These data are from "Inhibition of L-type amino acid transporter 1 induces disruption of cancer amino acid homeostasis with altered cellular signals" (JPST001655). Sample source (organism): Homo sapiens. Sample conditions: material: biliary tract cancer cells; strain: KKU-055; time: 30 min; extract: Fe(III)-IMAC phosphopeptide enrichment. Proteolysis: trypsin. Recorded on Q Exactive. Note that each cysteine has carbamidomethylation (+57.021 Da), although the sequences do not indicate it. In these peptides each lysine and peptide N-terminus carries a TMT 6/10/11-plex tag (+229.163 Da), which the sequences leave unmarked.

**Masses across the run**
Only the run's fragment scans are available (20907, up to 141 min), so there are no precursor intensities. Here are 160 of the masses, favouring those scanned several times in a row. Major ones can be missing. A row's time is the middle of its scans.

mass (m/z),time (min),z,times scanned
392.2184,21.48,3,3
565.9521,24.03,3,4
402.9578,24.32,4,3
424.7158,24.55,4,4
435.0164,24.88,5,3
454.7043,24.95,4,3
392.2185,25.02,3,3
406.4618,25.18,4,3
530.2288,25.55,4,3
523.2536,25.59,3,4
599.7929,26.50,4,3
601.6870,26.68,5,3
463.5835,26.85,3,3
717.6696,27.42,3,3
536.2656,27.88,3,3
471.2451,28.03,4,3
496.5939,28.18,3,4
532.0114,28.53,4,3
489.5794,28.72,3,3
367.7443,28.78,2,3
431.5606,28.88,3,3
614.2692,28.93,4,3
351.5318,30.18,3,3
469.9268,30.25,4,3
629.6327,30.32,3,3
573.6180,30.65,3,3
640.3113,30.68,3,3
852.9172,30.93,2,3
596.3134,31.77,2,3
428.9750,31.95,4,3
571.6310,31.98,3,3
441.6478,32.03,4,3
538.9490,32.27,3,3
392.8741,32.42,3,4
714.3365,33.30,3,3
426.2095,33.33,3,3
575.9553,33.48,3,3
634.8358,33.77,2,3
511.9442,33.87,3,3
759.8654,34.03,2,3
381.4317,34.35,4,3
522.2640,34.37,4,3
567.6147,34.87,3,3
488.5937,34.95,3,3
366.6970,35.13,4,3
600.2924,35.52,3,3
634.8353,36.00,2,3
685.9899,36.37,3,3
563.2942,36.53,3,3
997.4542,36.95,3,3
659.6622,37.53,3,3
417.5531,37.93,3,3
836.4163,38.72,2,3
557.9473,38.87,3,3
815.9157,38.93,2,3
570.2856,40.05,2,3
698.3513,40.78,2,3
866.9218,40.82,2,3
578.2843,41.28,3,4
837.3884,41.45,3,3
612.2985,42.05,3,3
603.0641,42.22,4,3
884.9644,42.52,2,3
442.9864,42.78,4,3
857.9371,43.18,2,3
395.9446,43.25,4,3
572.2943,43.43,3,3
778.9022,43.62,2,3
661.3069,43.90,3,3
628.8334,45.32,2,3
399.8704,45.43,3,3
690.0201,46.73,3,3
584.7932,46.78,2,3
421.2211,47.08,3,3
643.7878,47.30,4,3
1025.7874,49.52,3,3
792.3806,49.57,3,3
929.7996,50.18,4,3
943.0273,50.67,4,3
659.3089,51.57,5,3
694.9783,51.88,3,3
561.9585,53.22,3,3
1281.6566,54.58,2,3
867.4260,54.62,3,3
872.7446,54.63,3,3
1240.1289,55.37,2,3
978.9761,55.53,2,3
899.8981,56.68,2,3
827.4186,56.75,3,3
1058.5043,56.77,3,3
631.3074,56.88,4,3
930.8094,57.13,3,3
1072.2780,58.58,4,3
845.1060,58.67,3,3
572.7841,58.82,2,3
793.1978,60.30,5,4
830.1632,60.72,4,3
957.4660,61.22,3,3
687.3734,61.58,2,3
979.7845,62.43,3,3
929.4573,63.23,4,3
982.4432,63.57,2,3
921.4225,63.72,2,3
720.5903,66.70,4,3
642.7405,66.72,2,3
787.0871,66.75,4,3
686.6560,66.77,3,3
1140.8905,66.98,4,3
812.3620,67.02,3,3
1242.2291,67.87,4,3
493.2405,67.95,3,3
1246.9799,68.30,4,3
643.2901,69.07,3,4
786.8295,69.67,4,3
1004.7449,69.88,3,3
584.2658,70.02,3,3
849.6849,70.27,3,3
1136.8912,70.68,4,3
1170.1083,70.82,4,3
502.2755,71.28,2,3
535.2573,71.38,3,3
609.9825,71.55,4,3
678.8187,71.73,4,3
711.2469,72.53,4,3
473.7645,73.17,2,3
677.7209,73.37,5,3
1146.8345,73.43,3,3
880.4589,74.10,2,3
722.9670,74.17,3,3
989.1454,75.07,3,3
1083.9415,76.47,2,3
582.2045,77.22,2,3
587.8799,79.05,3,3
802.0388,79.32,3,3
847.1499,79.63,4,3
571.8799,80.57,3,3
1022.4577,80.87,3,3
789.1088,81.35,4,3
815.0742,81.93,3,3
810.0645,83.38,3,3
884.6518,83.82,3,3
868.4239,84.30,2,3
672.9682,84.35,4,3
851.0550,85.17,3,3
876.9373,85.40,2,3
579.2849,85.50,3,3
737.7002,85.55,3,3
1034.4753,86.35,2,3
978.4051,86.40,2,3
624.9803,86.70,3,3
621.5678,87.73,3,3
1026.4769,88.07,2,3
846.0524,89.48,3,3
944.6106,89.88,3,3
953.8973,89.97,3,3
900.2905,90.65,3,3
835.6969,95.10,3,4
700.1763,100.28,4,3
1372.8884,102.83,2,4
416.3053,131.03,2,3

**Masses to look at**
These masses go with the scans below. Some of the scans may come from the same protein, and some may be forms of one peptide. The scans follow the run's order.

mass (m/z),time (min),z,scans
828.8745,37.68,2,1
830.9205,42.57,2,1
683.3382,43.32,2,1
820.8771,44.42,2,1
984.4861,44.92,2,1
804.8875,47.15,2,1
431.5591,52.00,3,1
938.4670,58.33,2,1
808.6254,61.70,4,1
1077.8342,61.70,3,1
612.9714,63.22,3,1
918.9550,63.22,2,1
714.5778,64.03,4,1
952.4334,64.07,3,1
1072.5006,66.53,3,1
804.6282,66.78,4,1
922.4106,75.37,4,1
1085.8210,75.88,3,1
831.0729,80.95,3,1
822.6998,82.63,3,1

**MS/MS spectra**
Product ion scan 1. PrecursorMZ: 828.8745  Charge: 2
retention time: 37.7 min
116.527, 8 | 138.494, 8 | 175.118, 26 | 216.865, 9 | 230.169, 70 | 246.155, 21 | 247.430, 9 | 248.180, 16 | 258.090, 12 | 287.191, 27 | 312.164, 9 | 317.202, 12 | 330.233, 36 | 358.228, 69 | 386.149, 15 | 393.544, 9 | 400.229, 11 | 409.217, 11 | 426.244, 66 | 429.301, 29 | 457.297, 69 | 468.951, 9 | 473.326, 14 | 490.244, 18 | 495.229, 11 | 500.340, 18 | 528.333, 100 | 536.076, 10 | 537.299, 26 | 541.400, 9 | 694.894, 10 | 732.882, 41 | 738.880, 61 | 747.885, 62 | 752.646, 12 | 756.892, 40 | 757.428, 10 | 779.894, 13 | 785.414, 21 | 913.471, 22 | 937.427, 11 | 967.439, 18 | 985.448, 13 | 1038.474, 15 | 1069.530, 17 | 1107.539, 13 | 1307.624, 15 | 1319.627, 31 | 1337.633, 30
Annotated peaks:
m/z 175.118: y1
m/z 246.155: y2
m/z 490.244: y4
m/z 287.191: b1
m/z 358.228: b2
m/z 457.297: b3
m/z 528.333: b4
m/z 785.414: b6
m/z 913.471: b7
m/z 426.244: y4-64
m/z 1069.530: b9-98
m/z 330.233: a2
m/z 429.301: a3
m/z 500.340: a4
m/z 386.149: internal-PCQ
m/z 230.169: whole tag
Rank 1: GAVAPCQSS[+79.9663]PM[+15.9949]AR
Chance of being right: 0.90
Also possible: GAVAPCQS[+79.9663]SPM[+15.9949]AR (0.10)
The peaks do not settle the modification site.
From: Myb/SANT-like DNA-binding domain-containing protein 7 (MSANTD7, A0A1W2PQ72)

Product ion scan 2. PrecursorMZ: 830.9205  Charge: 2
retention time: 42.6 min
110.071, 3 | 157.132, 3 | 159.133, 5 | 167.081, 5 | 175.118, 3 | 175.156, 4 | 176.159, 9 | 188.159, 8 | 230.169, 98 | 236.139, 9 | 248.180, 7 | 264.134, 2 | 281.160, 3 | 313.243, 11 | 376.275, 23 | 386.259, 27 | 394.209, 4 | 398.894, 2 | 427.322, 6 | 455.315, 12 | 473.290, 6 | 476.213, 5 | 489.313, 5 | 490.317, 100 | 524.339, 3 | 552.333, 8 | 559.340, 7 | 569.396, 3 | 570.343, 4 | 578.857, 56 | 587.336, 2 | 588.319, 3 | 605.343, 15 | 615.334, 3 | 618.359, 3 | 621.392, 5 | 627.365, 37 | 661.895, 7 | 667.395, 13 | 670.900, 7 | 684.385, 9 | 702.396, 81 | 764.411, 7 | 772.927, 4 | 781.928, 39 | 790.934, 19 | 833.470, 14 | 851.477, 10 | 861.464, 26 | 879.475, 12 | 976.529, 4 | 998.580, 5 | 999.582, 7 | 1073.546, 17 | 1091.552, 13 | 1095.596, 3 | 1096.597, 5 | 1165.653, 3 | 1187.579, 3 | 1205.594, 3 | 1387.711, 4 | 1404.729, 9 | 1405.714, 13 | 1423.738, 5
Annotated peaks: no ion series assigned
Rank 1: no reliable match

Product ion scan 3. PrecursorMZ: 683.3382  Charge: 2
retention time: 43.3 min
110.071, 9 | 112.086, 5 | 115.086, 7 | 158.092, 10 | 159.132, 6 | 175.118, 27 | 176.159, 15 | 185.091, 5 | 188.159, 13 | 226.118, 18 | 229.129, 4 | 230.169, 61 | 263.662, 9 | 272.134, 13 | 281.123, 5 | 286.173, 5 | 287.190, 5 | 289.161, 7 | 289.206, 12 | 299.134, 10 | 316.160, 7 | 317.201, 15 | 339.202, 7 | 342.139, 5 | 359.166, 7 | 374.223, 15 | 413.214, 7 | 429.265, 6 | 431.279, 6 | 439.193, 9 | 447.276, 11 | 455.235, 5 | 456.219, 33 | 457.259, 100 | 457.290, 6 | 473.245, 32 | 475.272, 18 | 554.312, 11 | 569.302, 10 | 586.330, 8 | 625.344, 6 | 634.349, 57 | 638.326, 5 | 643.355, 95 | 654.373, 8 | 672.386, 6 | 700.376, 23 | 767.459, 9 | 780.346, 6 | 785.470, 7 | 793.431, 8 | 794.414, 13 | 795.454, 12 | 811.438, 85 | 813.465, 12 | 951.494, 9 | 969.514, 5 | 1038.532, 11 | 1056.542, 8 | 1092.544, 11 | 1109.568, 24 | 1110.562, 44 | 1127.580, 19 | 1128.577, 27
Annotated peaks:
m/z 175.118: y1
m/z 289.161: y2
m/z 473.245: y4
m/z 586.330: y5
m/z 811.438: y7
m/z 317.201: b1
m/z 374.223: b2
m/z 780.346: b5
m/z 158.092: y1-17
m/z 272.134: y2-17
m/z 359.166: y3-17
m/z 455.235: y4-18
m/z 456.219: y4-17
m/z 569.302: y5-17
m/z 793.431: y7-18
m/z 794.414: y7-17
m/z 951.494: y9-98
m/z 457.259: b3-98
m/z 554.312: b4-98
m/z 795.454: b6-98
m/z 289.206: a1
m/z 634.349: precursor-98(2+)
m/z 185.091: internal-PS
m/z 226.118: internal-PQ
m/z 281.123: internal-PSN-18
m/z 299.134: internal-PSN
m/z 339.202: internal-PQL
m/z 112.086: imm(R-17)
m/z 230.169: whole tag
Rank 1: SGT[+79.9663]PQLPSNR
Chance of being right: 0.99
Also possible: none close
From: Isoform 2 of Galectin-8 (LGALS8, O00214-2)

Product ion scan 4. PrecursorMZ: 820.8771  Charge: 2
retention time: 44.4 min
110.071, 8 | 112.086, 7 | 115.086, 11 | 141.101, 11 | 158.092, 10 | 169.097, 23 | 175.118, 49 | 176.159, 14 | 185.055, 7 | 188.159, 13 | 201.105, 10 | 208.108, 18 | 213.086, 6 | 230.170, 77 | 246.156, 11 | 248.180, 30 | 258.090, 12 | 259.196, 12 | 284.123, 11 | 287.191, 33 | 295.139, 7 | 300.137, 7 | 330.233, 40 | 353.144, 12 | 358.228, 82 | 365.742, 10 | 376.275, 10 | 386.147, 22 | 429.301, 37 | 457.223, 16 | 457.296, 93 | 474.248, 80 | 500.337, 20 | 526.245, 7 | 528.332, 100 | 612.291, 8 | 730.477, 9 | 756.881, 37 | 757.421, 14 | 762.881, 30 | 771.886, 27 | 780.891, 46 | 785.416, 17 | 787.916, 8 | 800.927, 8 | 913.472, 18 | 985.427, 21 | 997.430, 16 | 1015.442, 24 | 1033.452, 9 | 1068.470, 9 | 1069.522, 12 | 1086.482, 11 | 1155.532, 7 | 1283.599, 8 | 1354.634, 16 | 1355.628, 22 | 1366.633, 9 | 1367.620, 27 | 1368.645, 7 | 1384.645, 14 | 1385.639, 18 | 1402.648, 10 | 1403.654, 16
Compared with scan 1, this peptide measures about 15.99 Da lighter. Recurring here: scan 1's b1, b2, b3, b4, b6, b7, y1 and y2. Shifted by that mass: that scan's y4 to 474.248.
Annotated peaks:
m/z 175.118: y1
m/z 246.156: y2
m/z 474.248: y4
m/z 287.191: b1
m/z 358.228: b2
m/z 457.296: b3
m/z 528.332: b4
m/z 785.416: b6
m/z 913.472: b7
m/z 158.092: y1-17
m/z 457.223: y4-17
m/z 1015.442: y9-98
m/z 1086.482: y10-98
m/z 1069.522: b9-98
m/z 1368.645: b12-98
m/z 259.196: a1
m/z 330.233: a2
m/z 429.301: a3
m/z 500.337: a4
m/z 757.421: a6
m/z 771.886: precursor-98(2+)
m/z 141.101: internal-AP-28
m/z 169.097: internal-AP
m/z 258.090: internal-PC
m/z 300.137: internal-PMA
m/z 386.147: internal-PCQ
m/z 112.086: imm(R-17)
m/z 230.170: whole tag
Rank 1: GAVAPCQSS[+79.9663]PMAR
Chance of being right: 0.85
Also possible: GAVAPCQS[+79.9663]SPMAR (0.10)
The peaks do not settle the modification site.
From: Myb/SANT-like DNA-binding domain-containing protein 7 (MSANTD7, A0A1W2PQ72)

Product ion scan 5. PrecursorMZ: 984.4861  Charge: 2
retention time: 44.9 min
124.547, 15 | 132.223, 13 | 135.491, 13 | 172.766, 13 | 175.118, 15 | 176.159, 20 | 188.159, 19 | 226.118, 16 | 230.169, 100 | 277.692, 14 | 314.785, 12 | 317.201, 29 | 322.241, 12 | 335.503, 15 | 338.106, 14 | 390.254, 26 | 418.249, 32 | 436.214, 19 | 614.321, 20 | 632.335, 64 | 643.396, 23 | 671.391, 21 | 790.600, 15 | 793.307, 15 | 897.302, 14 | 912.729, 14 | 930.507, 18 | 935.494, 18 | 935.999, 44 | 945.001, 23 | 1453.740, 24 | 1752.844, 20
Annotated peaks:
m/z 175.118: y1
m/z 436.214: y4
m/z 632.335: y6
m/z 317.201: b1
m/z 418.249: b2
m/z 671.391: b5
m/z 930.507: b8
m/z 614.321: y6-18
m/z 390.254: a2
m/z 643.396: a5
m/z 935.494: precursor-98(2+)
m/z 230.169: whole tag
Rank 1: STPGVASTPQT[+79.9663]PVSSSR
Chance of being right: 0.85
Also possible: anything else (0.15)
From: Myb/SANT-like DNA-binding domain-containing protein 7 (MSANTD7, A0A1W2PQ72)

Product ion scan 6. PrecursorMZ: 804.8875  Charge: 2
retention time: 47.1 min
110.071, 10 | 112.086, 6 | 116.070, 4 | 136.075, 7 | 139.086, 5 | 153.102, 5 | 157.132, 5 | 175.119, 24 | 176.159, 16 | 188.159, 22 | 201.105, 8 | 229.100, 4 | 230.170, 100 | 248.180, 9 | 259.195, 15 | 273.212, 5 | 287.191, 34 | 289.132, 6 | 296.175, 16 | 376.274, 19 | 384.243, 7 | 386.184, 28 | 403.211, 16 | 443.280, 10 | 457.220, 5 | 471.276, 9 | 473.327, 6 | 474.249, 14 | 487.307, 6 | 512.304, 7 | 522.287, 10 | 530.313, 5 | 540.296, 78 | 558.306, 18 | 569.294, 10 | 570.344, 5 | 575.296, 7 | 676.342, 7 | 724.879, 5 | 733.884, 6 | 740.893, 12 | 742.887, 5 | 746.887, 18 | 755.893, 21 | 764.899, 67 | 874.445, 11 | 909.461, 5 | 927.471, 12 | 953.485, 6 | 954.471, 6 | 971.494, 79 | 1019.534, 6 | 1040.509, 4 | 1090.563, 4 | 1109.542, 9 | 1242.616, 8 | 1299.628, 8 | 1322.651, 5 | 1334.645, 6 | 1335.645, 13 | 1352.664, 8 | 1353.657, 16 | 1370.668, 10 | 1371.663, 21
Annotated peaks:
m/z 175.119: y1
m/z 403.211: y3
m/z 474.249: y4
m/z 575.296: y5
m/z 676.342: y6
m/z 874.445: y8
m/z 971.494: y9
m/z 287.191: b1
m/z 384.243: b2
m/z 471.276: b3
m/z 289.132: y2-17
m/z 386.184: y3-17
m/z 457.220: y4-17
m/z 953.485: y9-18
m/z 954.471: y9-17
m/z 1040.509: y10-98
m/z 540.296: b4-98
m/z 259.195: a1
m/z 443.280: a3
m/z 755.893: precursor-98(2+)
m/z 201.105: internal-PM-28
m/z 229.100: internal-PM
m/z 569.294: internal-PPTTTA
m/z 112.086: imm(R-17)
m/z 230.170: whole tag
Rank 1: GPSS[+79.9663]PPTTTAPMR
Chance of being right: 0.99
Also possible: none close
From: DNA helicase MCM9 (MCM9, Q9NXL9)

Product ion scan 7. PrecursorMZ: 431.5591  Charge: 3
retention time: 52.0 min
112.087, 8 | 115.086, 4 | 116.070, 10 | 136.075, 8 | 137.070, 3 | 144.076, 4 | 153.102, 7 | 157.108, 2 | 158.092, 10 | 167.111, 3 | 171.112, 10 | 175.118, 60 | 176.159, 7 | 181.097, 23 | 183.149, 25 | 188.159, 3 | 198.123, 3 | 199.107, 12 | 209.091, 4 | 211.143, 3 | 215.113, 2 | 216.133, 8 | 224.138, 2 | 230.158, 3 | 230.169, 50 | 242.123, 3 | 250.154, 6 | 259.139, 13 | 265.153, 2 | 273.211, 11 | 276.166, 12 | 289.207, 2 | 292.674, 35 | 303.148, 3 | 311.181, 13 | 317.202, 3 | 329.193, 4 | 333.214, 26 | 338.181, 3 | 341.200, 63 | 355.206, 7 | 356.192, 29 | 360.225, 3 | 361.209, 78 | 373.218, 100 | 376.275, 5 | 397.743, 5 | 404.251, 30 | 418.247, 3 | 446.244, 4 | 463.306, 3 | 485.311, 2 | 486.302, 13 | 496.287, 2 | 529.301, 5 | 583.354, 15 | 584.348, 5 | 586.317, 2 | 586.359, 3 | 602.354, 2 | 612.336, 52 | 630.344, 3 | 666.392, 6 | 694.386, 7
Annotated peaks:
m/z 175.118: y1
m/z 276.166: y2
m/z 373.218: y3
m/z 486.302: y4
m/z 583.354: y5
m/z 361.209: b1
m/z 529.301: b3
m/z 157.108: y1-18
m/z 158.092: y1-17
m/z 259.139: y2-17
m/z 355.206: y3-18
m/z 356.192: y3-17
m/z 666.392: y6-98
m/z 612.336: b4-98
m/z 333.214: a1
m/z 404.251: a2
m/z 171.112: internal-PT-28
m/z 181.097: internal-PT-18
m/z 183.149: internal-PI-28
m/z 199.107: internal-PT
m/z 211.143: internal-PI
m/z 112.087: imm(R-17)
m/z 230.169: whole tag
Rank 1: MAPT[+79.9663]PIPTR
Chance of being right: 0.99
Also possible: none close
From: Drebrin (DBN1, Q16643)

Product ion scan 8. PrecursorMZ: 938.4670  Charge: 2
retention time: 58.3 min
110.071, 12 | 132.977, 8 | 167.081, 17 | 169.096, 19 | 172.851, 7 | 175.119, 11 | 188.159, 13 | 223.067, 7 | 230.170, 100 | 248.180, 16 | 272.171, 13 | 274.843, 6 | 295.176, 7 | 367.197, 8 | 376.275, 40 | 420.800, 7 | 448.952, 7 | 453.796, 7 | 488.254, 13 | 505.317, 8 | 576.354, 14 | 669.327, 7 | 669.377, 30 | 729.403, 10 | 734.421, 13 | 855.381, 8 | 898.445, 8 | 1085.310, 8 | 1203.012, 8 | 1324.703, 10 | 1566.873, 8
Annotated peaks: no ion series assigned
Rank 1: no confident match

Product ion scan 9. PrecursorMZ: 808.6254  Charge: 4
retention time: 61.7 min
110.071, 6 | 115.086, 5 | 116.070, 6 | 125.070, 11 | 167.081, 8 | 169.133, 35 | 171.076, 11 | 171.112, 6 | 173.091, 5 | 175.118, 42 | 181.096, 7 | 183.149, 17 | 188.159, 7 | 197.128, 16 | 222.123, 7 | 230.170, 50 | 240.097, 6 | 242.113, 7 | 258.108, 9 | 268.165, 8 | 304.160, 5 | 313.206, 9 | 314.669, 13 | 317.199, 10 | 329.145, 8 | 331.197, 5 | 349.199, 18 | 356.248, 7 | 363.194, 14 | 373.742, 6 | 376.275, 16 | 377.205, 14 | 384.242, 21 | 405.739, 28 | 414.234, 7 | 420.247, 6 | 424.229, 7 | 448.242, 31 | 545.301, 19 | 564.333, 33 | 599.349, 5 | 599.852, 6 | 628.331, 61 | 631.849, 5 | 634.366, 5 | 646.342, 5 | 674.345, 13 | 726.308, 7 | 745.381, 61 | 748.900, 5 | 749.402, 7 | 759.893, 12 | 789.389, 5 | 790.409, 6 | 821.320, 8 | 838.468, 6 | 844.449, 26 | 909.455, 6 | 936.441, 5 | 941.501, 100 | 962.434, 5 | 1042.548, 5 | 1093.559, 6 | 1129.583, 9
Annotated peaks:
m/z 175.118: y1
m/z 304.160: y2
m/z 674.345: y5
m/z 745.381: y6
m/z 844.449: y7
m/z 941.501: y8
m/z 1042.548: y9
m/z 1129.583: y10
m/z 377.205: b1
m/z 448.242: b2
m/z 726.308: b4
m/z 936.441: b6
m/z 384.242: b2-64
m/z 628.331: b4-98
m/z 838.468: b6-98
m/z 420.247: a2
m/z 169.133: internal-PV-28
m/z 171.112: internal-VA
m/z 173.091: internal-TA
m/z 197.128: internal-PV
m/z 240.097: internal-EQ-18
m/z 258.108: internal-EQ
m/z 268.165: internal-PVA
m/z 329.145: internal-AEQ
m/z 230.170: whole tag
Rank 1: M[+15.9949]APT[+79.9663]PIPTRS[+79.9663]PSDSSTASTPVAEQIER
Chance of being right: 0.45
Also possible: M[+15.9949]APT[+79.9663]PIPTRSPSDS[+79.9663]STASTPVAEQIER (0.10); M[+15.9949]APT[+79.9663]PIPTRSPS[+79.9663]DSSTASTPVAEQIER (0.10); M[+15.9949]APT[+79.9663]PIPTRSPSDSS[+79.9663]TASTPVAEQIER (0.10); anything else (0.25)
The peaks do not settle the modification site.
From: Drebrin (DBN1, Q16643), if the peptide is right

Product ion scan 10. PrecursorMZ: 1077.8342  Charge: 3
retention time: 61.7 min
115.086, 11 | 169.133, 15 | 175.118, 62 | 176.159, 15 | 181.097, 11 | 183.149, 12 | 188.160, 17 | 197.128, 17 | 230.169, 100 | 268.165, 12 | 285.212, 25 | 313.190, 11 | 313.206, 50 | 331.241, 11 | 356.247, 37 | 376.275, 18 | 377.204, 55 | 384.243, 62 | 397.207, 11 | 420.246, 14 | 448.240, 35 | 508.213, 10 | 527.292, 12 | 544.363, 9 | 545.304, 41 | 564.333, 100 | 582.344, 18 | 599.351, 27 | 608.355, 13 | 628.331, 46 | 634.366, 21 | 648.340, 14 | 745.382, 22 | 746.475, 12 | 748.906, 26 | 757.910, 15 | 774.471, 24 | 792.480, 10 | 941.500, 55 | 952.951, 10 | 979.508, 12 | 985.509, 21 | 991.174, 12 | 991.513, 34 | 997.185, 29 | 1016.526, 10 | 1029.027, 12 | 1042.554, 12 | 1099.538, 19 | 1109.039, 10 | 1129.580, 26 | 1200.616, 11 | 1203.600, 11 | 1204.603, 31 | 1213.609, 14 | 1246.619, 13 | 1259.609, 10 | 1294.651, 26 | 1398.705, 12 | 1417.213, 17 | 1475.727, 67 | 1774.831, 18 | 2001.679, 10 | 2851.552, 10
Annotated peaks:
m/z 175.118: y1
m/z 745.382: y6
m/z 941.500: y8
m/z 1042.554: y9
m/z 1129.580: y10
m/z 1200.616: y11
m/z 1475.727: y14
m/z 1774.831: y17
m/z 377.204: b1
m/z 448.240: b2
m/z 527.292: y4-18
m/z 1099.538: y21-98(2+)
m/z 1204.603: y23-98(2+)
m/z 384.243: b2-64
m/z 628.331: b4-98
m/z 420.246: a2
m/z 268.165: internal-PVA
m/z 397.207: internal-PVAE
m/z 230.169: whole tag
Rank 1: M[+15.9949]APT[+79.9663]PIPTRS[+79.9663]PSDSSTASTPVAEQIER
Chance of being right: 0.80
Also possible: M[+15.9949]APT[+79.9663]PIPT[+79.9663]RSPSDSSTASTPVAEQIER (0.15)
The peaks do not settle the modification site.
From: Drebrin (DBN1, Q16643)

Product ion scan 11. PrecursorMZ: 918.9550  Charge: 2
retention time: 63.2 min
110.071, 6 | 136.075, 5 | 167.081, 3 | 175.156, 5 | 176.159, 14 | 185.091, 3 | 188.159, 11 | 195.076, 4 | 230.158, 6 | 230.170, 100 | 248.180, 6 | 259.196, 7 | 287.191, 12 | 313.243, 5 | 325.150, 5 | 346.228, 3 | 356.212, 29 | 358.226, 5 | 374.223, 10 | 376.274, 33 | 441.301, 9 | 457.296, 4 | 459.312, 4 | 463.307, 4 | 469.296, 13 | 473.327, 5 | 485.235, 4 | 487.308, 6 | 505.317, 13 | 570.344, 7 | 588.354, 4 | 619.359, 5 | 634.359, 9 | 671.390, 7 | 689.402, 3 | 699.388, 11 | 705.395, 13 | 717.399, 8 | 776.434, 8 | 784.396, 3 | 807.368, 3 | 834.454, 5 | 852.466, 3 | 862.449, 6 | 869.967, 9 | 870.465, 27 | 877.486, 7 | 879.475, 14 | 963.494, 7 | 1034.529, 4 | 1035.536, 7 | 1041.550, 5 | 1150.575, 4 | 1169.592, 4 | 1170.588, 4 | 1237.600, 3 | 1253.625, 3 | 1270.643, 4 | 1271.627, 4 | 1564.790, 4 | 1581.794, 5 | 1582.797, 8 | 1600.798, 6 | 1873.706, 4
Annotated peaks:
m/z 376.274: y1
m/z 505.317: y2
m/z 634.359: y3
m/z 705.395: y4
m/z 776.434: y5
m/z 877.486: y6
m/z 1169.592: y8
m/z 1270.643: y9
m/z 287.191: b1
m/z 487.308: y2-18
m/z 356.212: b2-98
m/z 469.296: b3-98
m/z 570.344: b4-98
m/z 699.388: b5-98
m/z 862.449: b6-98
m/z 963.494: b7-98
m/z 1034.529: b8-98
m/z 259.196: a1
m/z 869.967: precursor-98(2+)
m/z 136.075: imm(Y)
m/z 230.170: whole tag
m/z 1170.588: y8+i
Rank 1: GS[+79.9663]ITEYTAAEEK
Chance of being right: 0.75
Also possible: GSIT[+79.9663]EYTAAEEK (0.25)
The peaks do not settle the modification site.
From: BCL2/adenovirus E1B 19 kDa protein-interacting protein 2 (BNIP2, Q12982)

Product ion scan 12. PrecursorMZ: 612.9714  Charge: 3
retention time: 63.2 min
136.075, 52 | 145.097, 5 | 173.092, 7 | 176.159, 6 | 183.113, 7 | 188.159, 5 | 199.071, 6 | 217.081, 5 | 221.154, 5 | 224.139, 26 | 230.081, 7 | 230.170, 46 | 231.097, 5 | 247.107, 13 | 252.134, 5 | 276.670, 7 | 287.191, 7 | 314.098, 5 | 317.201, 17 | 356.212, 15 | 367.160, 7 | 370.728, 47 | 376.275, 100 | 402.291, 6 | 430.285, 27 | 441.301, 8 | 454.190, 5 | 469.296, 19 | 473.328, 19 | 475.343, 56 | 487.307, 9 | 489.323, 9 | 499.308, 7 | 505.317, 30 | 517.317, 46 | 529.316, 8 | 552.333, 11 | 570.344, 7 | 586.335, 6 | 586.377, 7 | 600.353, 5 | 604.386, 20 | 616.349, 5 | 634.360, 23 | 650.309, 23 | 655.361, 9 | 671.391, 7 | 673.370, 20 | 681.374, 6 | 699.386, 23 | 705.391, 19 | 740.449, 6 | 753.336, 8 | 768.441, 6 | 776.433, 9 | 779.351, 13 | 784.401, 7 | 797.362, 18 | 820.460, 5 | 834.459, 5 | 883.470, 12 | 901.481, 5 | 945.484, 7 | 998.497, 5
Annotated peaks:
m/z 376.275: y1
m/z 505.317: y2
m/z 634.360: y3
m/z 705.391: y4
m/z 776.433: y5
m/z 287.191: b1
m/z 454.190: b2
m/z 797.362: b5
m/z 487.307: y2-18
m/z 616.349: y3-18
m/z 356.212: b2-98
m/z 469.296: b3-98
m/z 570.344: b4-98
m/z 650.309: b4-18
m/z 699.386: b5-98
m/z 779.351: b5-18
m/z 136.075: imm(Y)
m/z 230.170: whole tag
Rank 1: GS[+79.9663]ITEYTAAEEK
Chance of being right: 0.99
Also possible: none close
From: BCL2/adenovirus E1B 19 kDa protein-interacting protein 2 (BNIP2, Q12982)

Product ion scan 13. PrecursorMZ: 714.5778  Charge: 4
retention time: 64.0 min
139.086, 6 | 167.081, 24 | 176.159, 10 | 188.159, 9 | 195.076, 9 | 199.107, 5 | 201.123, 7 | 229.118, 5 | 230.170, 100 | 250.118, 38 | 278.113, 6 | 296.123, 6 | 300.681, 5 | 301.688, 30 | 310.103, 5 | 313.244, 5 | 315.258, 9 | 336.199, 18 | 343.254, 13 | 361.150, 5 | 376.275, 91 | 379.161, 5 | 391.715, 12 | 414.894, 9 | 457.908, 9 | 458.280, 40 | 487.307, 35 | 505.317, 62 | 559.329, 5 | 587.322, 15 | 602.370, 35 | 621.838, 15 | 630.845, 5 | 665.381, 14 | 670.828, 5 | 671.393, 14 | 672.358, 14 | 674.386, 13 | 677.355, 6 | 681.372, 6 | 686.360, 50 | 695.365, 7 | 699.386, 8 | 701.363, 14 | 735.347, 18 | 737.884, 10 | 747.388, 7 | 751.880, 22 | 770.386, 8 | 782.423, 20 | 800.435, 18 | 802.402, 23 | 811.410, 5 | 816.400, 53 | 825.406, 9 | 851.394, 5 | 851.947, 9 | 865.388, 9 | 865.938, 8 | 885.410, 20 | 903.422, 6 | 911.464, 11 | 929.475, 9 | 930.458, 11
Annotated peaks:
m/z 376.275: y1
m/z 505.317: y2
m/z 602.370: y3
m/z 301.688: y3(2+)
m/z 343.254: b1
m/z 458.280: b2
m/z 587.322: b3
m/z 701.363: b4
m/z 670.828: b7(2+)
m/z 735.347: b8(2+)
m/z 865.388: b10(2+)
m/z 487.307: y2-18
m/z 671.393: y4-98
m/z 336.199: y4-98(2+)
m/z 800.435: y5-98
m/z 929.475: y6-98
m/z 770.386: b5-98
m/z 885.410: b6-98
m/z 621.838: b7-98(2+)
m/z 686.360: b8-98(2+)
m/z 751.880: b9-98(2+)
m/z 816.400: b10-98(2+)
m/z 865.938: b11-98(2+)
m/z 930.458: b12-98(2+)
m/z 315.258: a1
m/z 559.329: a3
m/z 201.123: internal-EV-28
m/z 229.118: internal-EV
m/z 747.388: internal-KEME
m/z 230.170: whole tag
Rank 1: IDENS[+79.9663]DKEMEVEES[+79.9663]PEK
Chance of being right: 0.99
Also possible: none close
From: Formin-binding protein 4 (FNBP4, Q8N3X1)

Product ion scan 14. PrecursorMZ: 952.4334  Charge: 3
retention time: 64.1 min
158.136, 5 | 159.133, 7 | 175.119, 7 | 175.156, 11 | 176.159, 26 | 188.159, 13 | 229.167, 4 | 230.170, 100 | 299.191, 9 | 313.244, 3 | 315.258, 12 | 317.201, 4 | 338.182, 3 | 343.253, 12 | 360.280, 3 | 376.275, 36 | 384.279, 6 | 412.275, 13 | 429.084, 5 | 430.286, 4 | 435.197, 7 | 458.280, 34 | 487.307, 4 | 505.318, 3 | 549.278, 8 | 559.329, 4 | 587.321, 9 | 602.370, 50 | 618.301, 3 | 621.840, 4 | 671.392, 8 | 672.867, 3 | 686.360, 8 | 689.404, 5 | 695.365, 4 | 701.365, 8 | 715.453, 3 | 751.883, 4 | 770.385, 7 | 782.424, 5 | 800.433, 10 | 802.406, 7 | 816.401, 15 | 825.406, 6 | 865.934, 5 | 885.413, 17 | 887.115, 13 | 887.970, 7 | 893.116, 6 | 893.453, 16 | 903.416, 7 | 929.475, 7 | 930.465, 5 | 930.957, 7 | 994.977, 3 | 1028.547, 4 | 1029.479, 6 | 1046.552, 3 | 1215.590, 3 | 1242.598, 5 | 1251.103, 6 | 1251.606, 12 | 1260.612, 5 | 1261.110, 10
Same neutral mass as scan 13, in a different charge state and at about the same time. The peaks in common include that scan's b1, b2, b3, b4, y1, y2 and y3.
Annotated peaks:
m/z 376.275: y1
m/z 505.318: y2
m/z 602.370: y3
m/z 343.253: b1
m/z 458.280: b2
m/z 587.321: b3
m/z 701.365: b4
m/z 487.307: y2-18
m/z 671.392: y4-98
m/z 800.433: y5-98
m/z 929.475: y6-98
m/z 1028.547: y7-98
m/z 887.970: y11-98(2+)
m/z 770.385: b5-98
m/z 885.413: b6-98
m/z 621.840: b7-98(2+)
m/z 686.360: b8-98(2+)
m/z 751.883: b9-98(2+)
m/z 816.401: b10-98(2+)
m/z 865.934: b11-98(2+)
m/z 994.977: b13-98(2+)
m/z 315.258: a1
m/z 430.286: a2
m/z 559.329: a3
m/z 230.170: whole tag
Rank 1: IDENS[+79.9663]DKEMEVEES[+79.9663]PEK
Chance of being right: 0.99
Also possible: none close
From: Formin-binding protein 4 (FNBP4, Q8N3X1)

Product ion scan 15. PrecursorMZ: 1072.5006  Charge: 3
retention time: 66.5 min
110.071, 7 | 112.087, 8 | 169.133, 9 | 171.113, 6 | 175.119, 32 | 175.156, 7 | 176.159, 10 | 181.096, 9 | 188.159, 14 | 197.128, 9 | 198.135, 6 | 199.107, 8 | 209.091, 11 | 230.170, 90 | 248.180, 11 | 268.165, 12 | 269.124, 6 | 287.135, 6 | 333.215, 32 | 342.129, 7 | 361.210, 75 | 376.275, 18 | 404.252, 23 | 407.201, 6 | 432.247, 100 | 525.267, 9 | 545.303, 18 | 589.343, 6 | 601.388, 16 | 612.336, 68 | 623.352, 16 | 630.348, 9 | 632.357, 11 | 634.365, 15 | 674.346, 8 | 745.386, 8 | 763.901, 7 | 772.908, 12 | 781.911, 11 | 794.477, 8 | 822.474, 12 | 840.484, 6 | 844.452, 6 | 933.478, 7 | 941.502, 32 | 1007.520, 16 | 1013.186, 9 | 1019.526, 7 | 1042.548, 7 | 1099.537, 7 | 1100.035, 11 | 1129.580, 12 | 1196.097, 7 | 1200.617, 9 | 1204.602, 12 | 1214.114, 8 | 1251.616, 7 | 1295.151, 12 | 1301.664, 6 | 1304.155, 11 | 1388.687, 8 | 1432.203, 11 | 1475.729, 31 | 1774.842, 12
Annotated peaks:
m/z 175.119: y1
m/z 545.303: y4
m/z 674.346: y5
m/z 745.386: y6
m/z 844.452: y7
m/z 941.502: y8
m/z 1042.548: y9
m/z 1129.580: y10
m/z 1200.617: y11
m/z 1301.664: y12
m/z 1388.687: y13
m/z 1475.729: y14
m/z 1774.842: y17
m/z 361.210: b1
m/z 432.247: b2
m/z 287.135: y2-17
m/z 1099.537: y21-98(2+)
m/z 1204.602: y23-98(2+)
m/z 612.336: b4-98
m/z 822.474: b6-98
m/z 333.215: a1
m/z 404.252: a2
m/z 169.133: internal-PV-28
m/z 171.113: internal-VA
m/z 181.096: internal-PT-18
m/z 197.128: internal-PV
m/z 199.107: internal-PT
m/z 268.165: internal-PVA
m/z 525.267: internal-PVAEQ
m/z 112.087: imm(R-17)
m/z 230.170: whole tag
m/z 1100.035: y21-98(2+)+i
Rank 1: MAPT[+79.9663]PIPTRS[+79.9663]PSDSSTASTPVAEQIER
Chance of being right: 0.50
Also possible: MAPT[+79.9663]PIPTRSPS[+79.9663]DSSTASTPVAEQIER (0.10); MAPT[+79.9663]PIPT[+79.9663]RSPSDSSTASTPVAEQIER (0.10); MAPTPIPTRS[+79.9663]PS[+79.9663]DSSTASTPVAEQIER (0.05); anything else (0.25)
The peaks do not settle the modification site.
From: Drebrin (DBN1, Q16643), if the peptide is right

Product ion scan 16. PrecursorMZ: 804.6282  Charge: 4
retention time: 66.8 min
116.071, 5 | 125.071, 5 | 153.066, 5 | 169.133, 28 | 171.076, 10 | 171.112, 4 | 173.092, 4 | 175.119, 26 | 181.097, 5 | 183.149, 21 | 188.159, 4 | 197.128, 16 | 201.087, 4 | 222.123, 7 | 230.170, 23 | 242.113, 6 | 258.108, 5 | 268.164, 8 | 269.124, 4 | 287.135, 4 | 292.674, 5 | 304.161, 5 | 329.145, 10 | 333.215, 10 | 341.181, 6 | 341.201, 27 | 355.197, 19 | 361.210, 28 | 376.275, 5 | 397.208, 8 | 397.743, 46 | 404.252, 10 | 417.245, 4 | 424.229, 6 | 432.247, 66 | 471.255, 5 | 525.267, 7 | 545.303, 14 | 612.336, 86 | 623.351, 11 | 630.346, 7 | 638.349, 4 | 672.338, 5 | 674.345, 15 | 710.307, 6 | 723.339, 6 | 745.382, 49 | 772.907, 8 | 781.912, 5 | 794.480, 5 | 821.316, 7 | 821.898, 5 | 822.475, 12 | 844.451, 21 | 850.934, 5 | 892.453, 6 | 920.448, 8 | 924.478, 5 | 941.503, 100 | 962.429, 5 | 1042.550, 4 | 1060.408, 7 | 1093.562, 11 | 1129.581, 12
Annotated peaks:
m/z 175.119: y1
m/z 304.161: y2
m/z 417.245: y3
m/z 545.303: y4
m/z 674.345: y5
m/z 745.382: y6
m/z 844.451: y7
m/z 941.503: y8
m/z 471.255: y8(2+)
m/z 1042.550: y9
m/z 1129.581: y10
m/z 361.210: b1
m/z 432.247: b2
m/z 710.307: b4
m/z 920.448: b6
m/z 287.135: y2-17
m/z 924.478: y8-17
m/z 612.336: b4-98
m/z 822.475: b6-98
m/z 672.338: b10-98(2+)
m/z 821.898: b13-98(2+)
m/z 333.215: a1
m/z 404.252: a2
m/z 892.453: a6
m/z 169.133: internal-PV-28
m/z 171.112: internal-VA
m/z 173.092: internal-TA
m/z 197.128: internal-PV
m/z 201.087: internal-AE
m/z 258.108: internal-EQ
m/z 268.164: internal-PVA
m/z 329.145: internal-AEQ
m/z 397.208: internal-PVAE
m/z 525.267: internal-PVAEQ
m/z 638.349: internal-PVAEQI
m/z 230.170: whole tag
Rank 1: MAPT[+79.9663]PIPTRS[+79.9663]PSDSSTASTPVAEQIER
Chance of being right: 0.70
Also possible: MAPT[+79.9663]PIPT[+79.9663]RSPSDSSTASTPVAEQIER (0.10); anything else (0.20)
The peaks do not settle the modification site.
From: Drebrin (DBN1, Q16643)

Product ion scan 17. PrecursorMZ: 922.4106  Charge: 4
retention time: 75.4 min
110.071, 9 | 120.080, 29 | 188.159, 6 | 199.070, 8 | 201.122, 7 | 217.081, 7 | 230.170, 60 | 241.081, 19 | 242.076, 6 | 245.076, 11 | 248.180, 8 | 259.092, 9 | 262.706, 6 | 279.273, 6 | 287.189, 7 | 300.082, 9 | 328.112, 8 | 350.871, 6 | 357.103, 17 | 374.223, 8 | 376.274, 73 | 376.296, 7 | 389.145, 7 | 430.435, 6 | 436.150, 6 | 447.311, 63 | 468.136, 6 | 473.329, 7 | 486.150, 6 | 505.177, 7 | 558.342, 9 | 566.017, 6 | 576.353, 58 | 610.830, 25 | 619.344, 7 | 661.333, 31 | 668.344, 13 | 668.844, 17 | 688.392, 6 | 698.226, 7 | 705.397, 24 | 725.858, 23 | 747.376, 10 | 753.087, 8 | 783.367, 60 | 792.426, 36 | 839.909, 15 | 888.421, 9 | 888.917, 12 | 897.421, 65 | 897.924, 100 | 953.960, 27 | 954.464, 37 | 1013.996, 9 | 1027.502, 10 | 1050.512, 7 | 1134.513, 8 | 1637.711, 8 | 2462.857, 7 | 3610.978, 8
Annotated peaks:
m/z 376.274: y1
m/z 447.311: y2
m/z 576.353: y3
m/z 705.397: y4
m/z 792.426: y5
m/z 1050.512: y7
m/z 374.223: b2
m/z 661.333: b5
m/z 610.830: b8(2+)
m/z 668.344: b9(2+)
m/z 725.858: b10(2+)
m/z 783.367: b11(2+)
m/z 839.909: b12(2+)
m/z 897.421: b13(2+)
m/z 953.960: b14(2+)
m/z 1027.502: b15(2+)
m/z 558.342: y3-18
m/z 888.421: b13-18(2+)
m/z 888.917: b13-17(2+)
m/z 199.070: internal-TD-18
m/z 217.081: internal-TD
m/z 241.081: internal-EE-18
m/z 245.076: internal-DE
m/z 259.092: internal-EE
m/z 120.080: imm(F)
m/z 230.170: whole tag
m/z 668.844: b9(2+)+i
m/z 897.924: b13(2+)+i
m/z 954.464: b14(2+)+i
Rank 1: SGATDSKDDDDIDLFGS[+79.9663]DDEEESEEAK
Chance of being right: 0.98
Also possible: none close
From: Elongation factor 1-beta (EEF1B2, P24534)

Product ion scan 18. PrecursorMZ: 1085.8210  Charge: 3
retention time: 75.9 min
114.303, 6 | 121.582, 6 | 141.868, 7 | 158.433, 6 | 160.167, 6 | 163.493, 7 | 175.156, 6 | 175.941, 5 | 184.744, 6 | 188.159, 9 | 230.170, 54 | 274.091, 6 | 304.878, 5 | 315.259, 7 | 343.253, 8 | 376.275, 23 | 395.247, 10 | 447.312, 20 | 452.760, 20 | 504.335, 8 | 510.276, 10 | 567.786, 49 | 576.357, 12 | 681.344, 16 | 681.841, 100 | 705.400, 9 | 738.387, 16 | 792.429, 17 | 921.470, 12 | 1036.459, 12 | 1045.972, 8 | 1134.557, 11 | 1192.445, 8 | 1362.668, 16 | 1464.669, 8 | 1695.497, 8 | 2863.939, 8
Against scan 17, this peptide measures about 431.17 Da lighter. Recurring here: that scan's y1, y2, y3, y4 and y5. Shifted by that mass, divided by the ion's charge: scan 17's b8(2+) to 395.247 (b3(2+) here), b9(2+) to 452.760 (b4(2+) here), b10(2+) to 510.276 (b5(2+) here), b11(2+) to 567.786 (b6(2+) here), b13(2+) to 681.841 (b8(2+) here).
Annotated peaks:
m/z 376.275: y1
m/z 447.312: y2
m/z 576.357: y3
m/z 705.400: y4
m/z 792.429: y5
m/z 921.470: y6
m/z 395.247: b3(2+)
m/z 452.760: b4(2+)
m/z 510.276: b5(2+)
m/z 1134.557: b6
m/z 567.786: b6(2+)
m/z 1362.668: b8
m/z 681.841: b8(2+)
m/z 738.387: b9(2+)
m/z 230.170: whole tag
Rank 1: SKDDDDIDLFGS[+79.9663]DDEEESEEAK
Chance of being right: 0.99
Also possible: none close
From: Elongation factor 1-beta (EEF1B2, P24534)

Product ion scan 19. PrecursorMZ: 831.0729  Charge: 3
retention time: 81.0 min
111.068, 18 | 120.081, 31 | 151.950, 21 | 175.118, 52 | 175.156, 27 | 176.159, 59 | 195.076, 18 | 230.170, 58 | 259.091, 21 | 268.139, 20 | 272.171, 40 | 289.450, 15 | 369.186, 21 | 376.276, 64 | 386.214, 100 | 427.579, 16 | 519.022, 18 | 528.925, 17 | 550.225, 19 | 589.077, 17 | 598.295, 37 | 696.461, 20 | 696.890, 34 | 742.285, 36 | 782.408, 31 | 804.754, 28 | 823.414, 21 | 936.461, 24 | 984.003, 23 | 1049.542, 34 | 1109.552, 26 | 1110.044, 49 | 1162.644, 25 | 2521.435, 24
Annotated peaks:
m/z 175.118: y1
m/z 272.171: y2
m/z 386.214: y3
m/z 598.295: y5
m/z 696.890: y13(2+)
m/z 742.285: b4
m/z 369.186: y3-17
m/z 936.461: y8-17
m/z 1049.542: y9-17
m/z 259.091: internal-EE
m/z 230.170: whole tag
Rank 1: S[+79.9663]ESEVEEAAAIIAQRPDNPR
Chance of being right: 0.65
Also possible: SES[+79.9663]EVEEAAAIIAQRPDNPR (0.25)
The peaks do not settle the modification site.
From: Drebrin (DBN1, Q16643)

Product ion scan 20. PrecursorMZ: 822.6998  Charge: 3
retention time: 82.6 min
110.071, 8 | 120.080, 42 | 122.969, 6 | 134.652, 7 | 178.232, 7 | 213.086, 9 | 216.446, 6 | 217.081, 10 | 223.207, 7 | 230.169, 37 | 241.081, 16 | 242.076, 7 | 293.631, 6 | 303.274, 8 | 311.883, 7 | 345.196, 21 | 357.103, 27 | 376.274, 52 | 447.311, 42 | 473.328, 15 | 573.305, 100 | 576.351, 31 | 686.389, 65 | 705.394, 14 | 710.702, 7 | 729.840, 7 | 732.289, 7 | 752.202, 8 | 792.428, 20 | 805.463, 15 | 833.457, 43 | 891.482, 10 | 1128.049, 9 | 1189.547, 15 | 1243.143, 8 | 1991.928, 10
Against scan 18, the neutral mass is about 789.36 Da lighter. Recurring here: that scan's y1, y2, y3, y4 and y5. Moved by the same mass: scan 18's b6 to 345.196 (b1 here), b8 to 573.305 (b3 here).
Annotated peaks:
m/z 376.274: y1
m/z 447.311: y2
m/z 576.351: y3
m/z 705.394: y4
m/z 792.428: y5
m/z 345.196: b1
m/z 573.305: b3
m/z 686.389: b4
m/z 833.457: b5
m/z 1189.547: b9-98
m/z 805.463: a5
m/z 217.081: internal-ES
m/z 120.080: imm(F)
m/z 230.169: whole tag
Rank 1: DIDLFGS[+79.9663]DDEEESEEAK
Chance of being right: 0.99
Also possible: none close
From: Elongation factor 1-beta (EEF1B2, P24534)

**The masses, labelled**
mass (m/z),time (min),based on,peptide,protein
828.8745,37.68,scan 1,GAVAPCQSS[+79.9663]PM[+15.9949]AR (site uncertain),MSANTD7
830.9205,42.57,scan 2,not assigned,-
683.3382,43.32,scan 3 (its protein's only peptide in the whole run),SGT[+79.9663]PQLPSNR,LGALS8 (rests on one peptide)
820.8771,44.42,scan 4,GAVAPCQSS[+79.9663]PMAR (site uncertain),MSANTD7
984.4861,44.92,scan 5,STPGVASTPQT[+79.9663]PVSSSR,MSANTD7
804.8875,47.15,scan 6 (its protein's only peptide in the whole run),GPSS[+79.9663]PPTTTAPMR,MCM9 (rests on one peptide)
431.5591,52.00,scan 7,MAPT[+79.9663]PIPTR,DBN1
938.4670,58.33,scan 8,not assigned,-
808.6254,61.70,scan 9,M[+15.9949]APT[+79.9663]PIPTRS[+79.9663]PSDSSTASTPVAEQIER (only a guess),"DBN1, if the peptide is right"
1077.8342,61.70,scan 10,M[+15.9949]APT[+79.9663]PIPTRS[+79.9663]PSDSSTASTPVAEQIER (site uncertain),DBN1
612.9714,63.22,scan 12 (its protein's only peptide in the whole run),GS[+79.9663]ITEYTAAEEK,BNIP2 (rests on one peptide)
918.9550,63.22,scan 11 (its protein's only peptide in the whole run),GS[+79.9663]ITEYTAAEEK (site uncertain),BNIP2 (rests on one peptide)
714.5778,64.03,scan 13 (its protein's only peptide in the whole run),IDENS[+79.9663]DKEMEVEES[+79.9663]PEK,FNBP4 (rests on one peptide)
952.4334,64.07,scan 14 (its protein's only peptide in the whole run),IDENS[+79.9663]DKEMEVEES[+79.9663]PEK,FNBP4 (rests on one peptide)
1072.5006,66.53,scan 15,MAPT[+79.9663]PIPTRS[+79.9663]PSDSSTASTPVAEQIER (uncertain),"DBN1, if the peptide is right"
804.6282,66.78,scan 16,MAPT[+79.9663]PIPTRS[+79.9663]PSDSSTASTPVAEQIER (site uncertain),DBN1
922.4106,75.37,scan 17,SGATDSKDDDDIDLFGS[+79.9663]DDEEESEEAK,EEF1B2
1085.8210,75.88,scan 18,SKDDDDIDLFGS[+79.9663]DDEEESEEAK,EEF1B2
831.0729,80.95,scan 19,S[+79.9663]ESEVEEAAAIIAQRPDNPR (site uncertain),DBN1
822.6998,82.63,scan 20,DIDLFGS[+79.9663]DDEEESEEAK,EEF1B2

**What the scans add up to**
- Scans 1, 4 and 5: 2 peptides of Myb/SANT-like DNA-binding domain-containing protein 7 (MSANTD7, A0A1W2PQ72). These scans cover residues 205-217 and 233-249 of its 361 residues.
- Scans 7, 10, 16 and 19: 3 peptides of Drebrin (DBN1, Q16643). These scans cover residues 272-291 and 328-354 of its 649 residues. Scans 9 and 15 may belong here too.
- Scans 17, 18 and 20: 3 peptides of Elongation factor 1-beta (EEF1B2, P24534). These scans cover residues 90-116 of its 225 residues.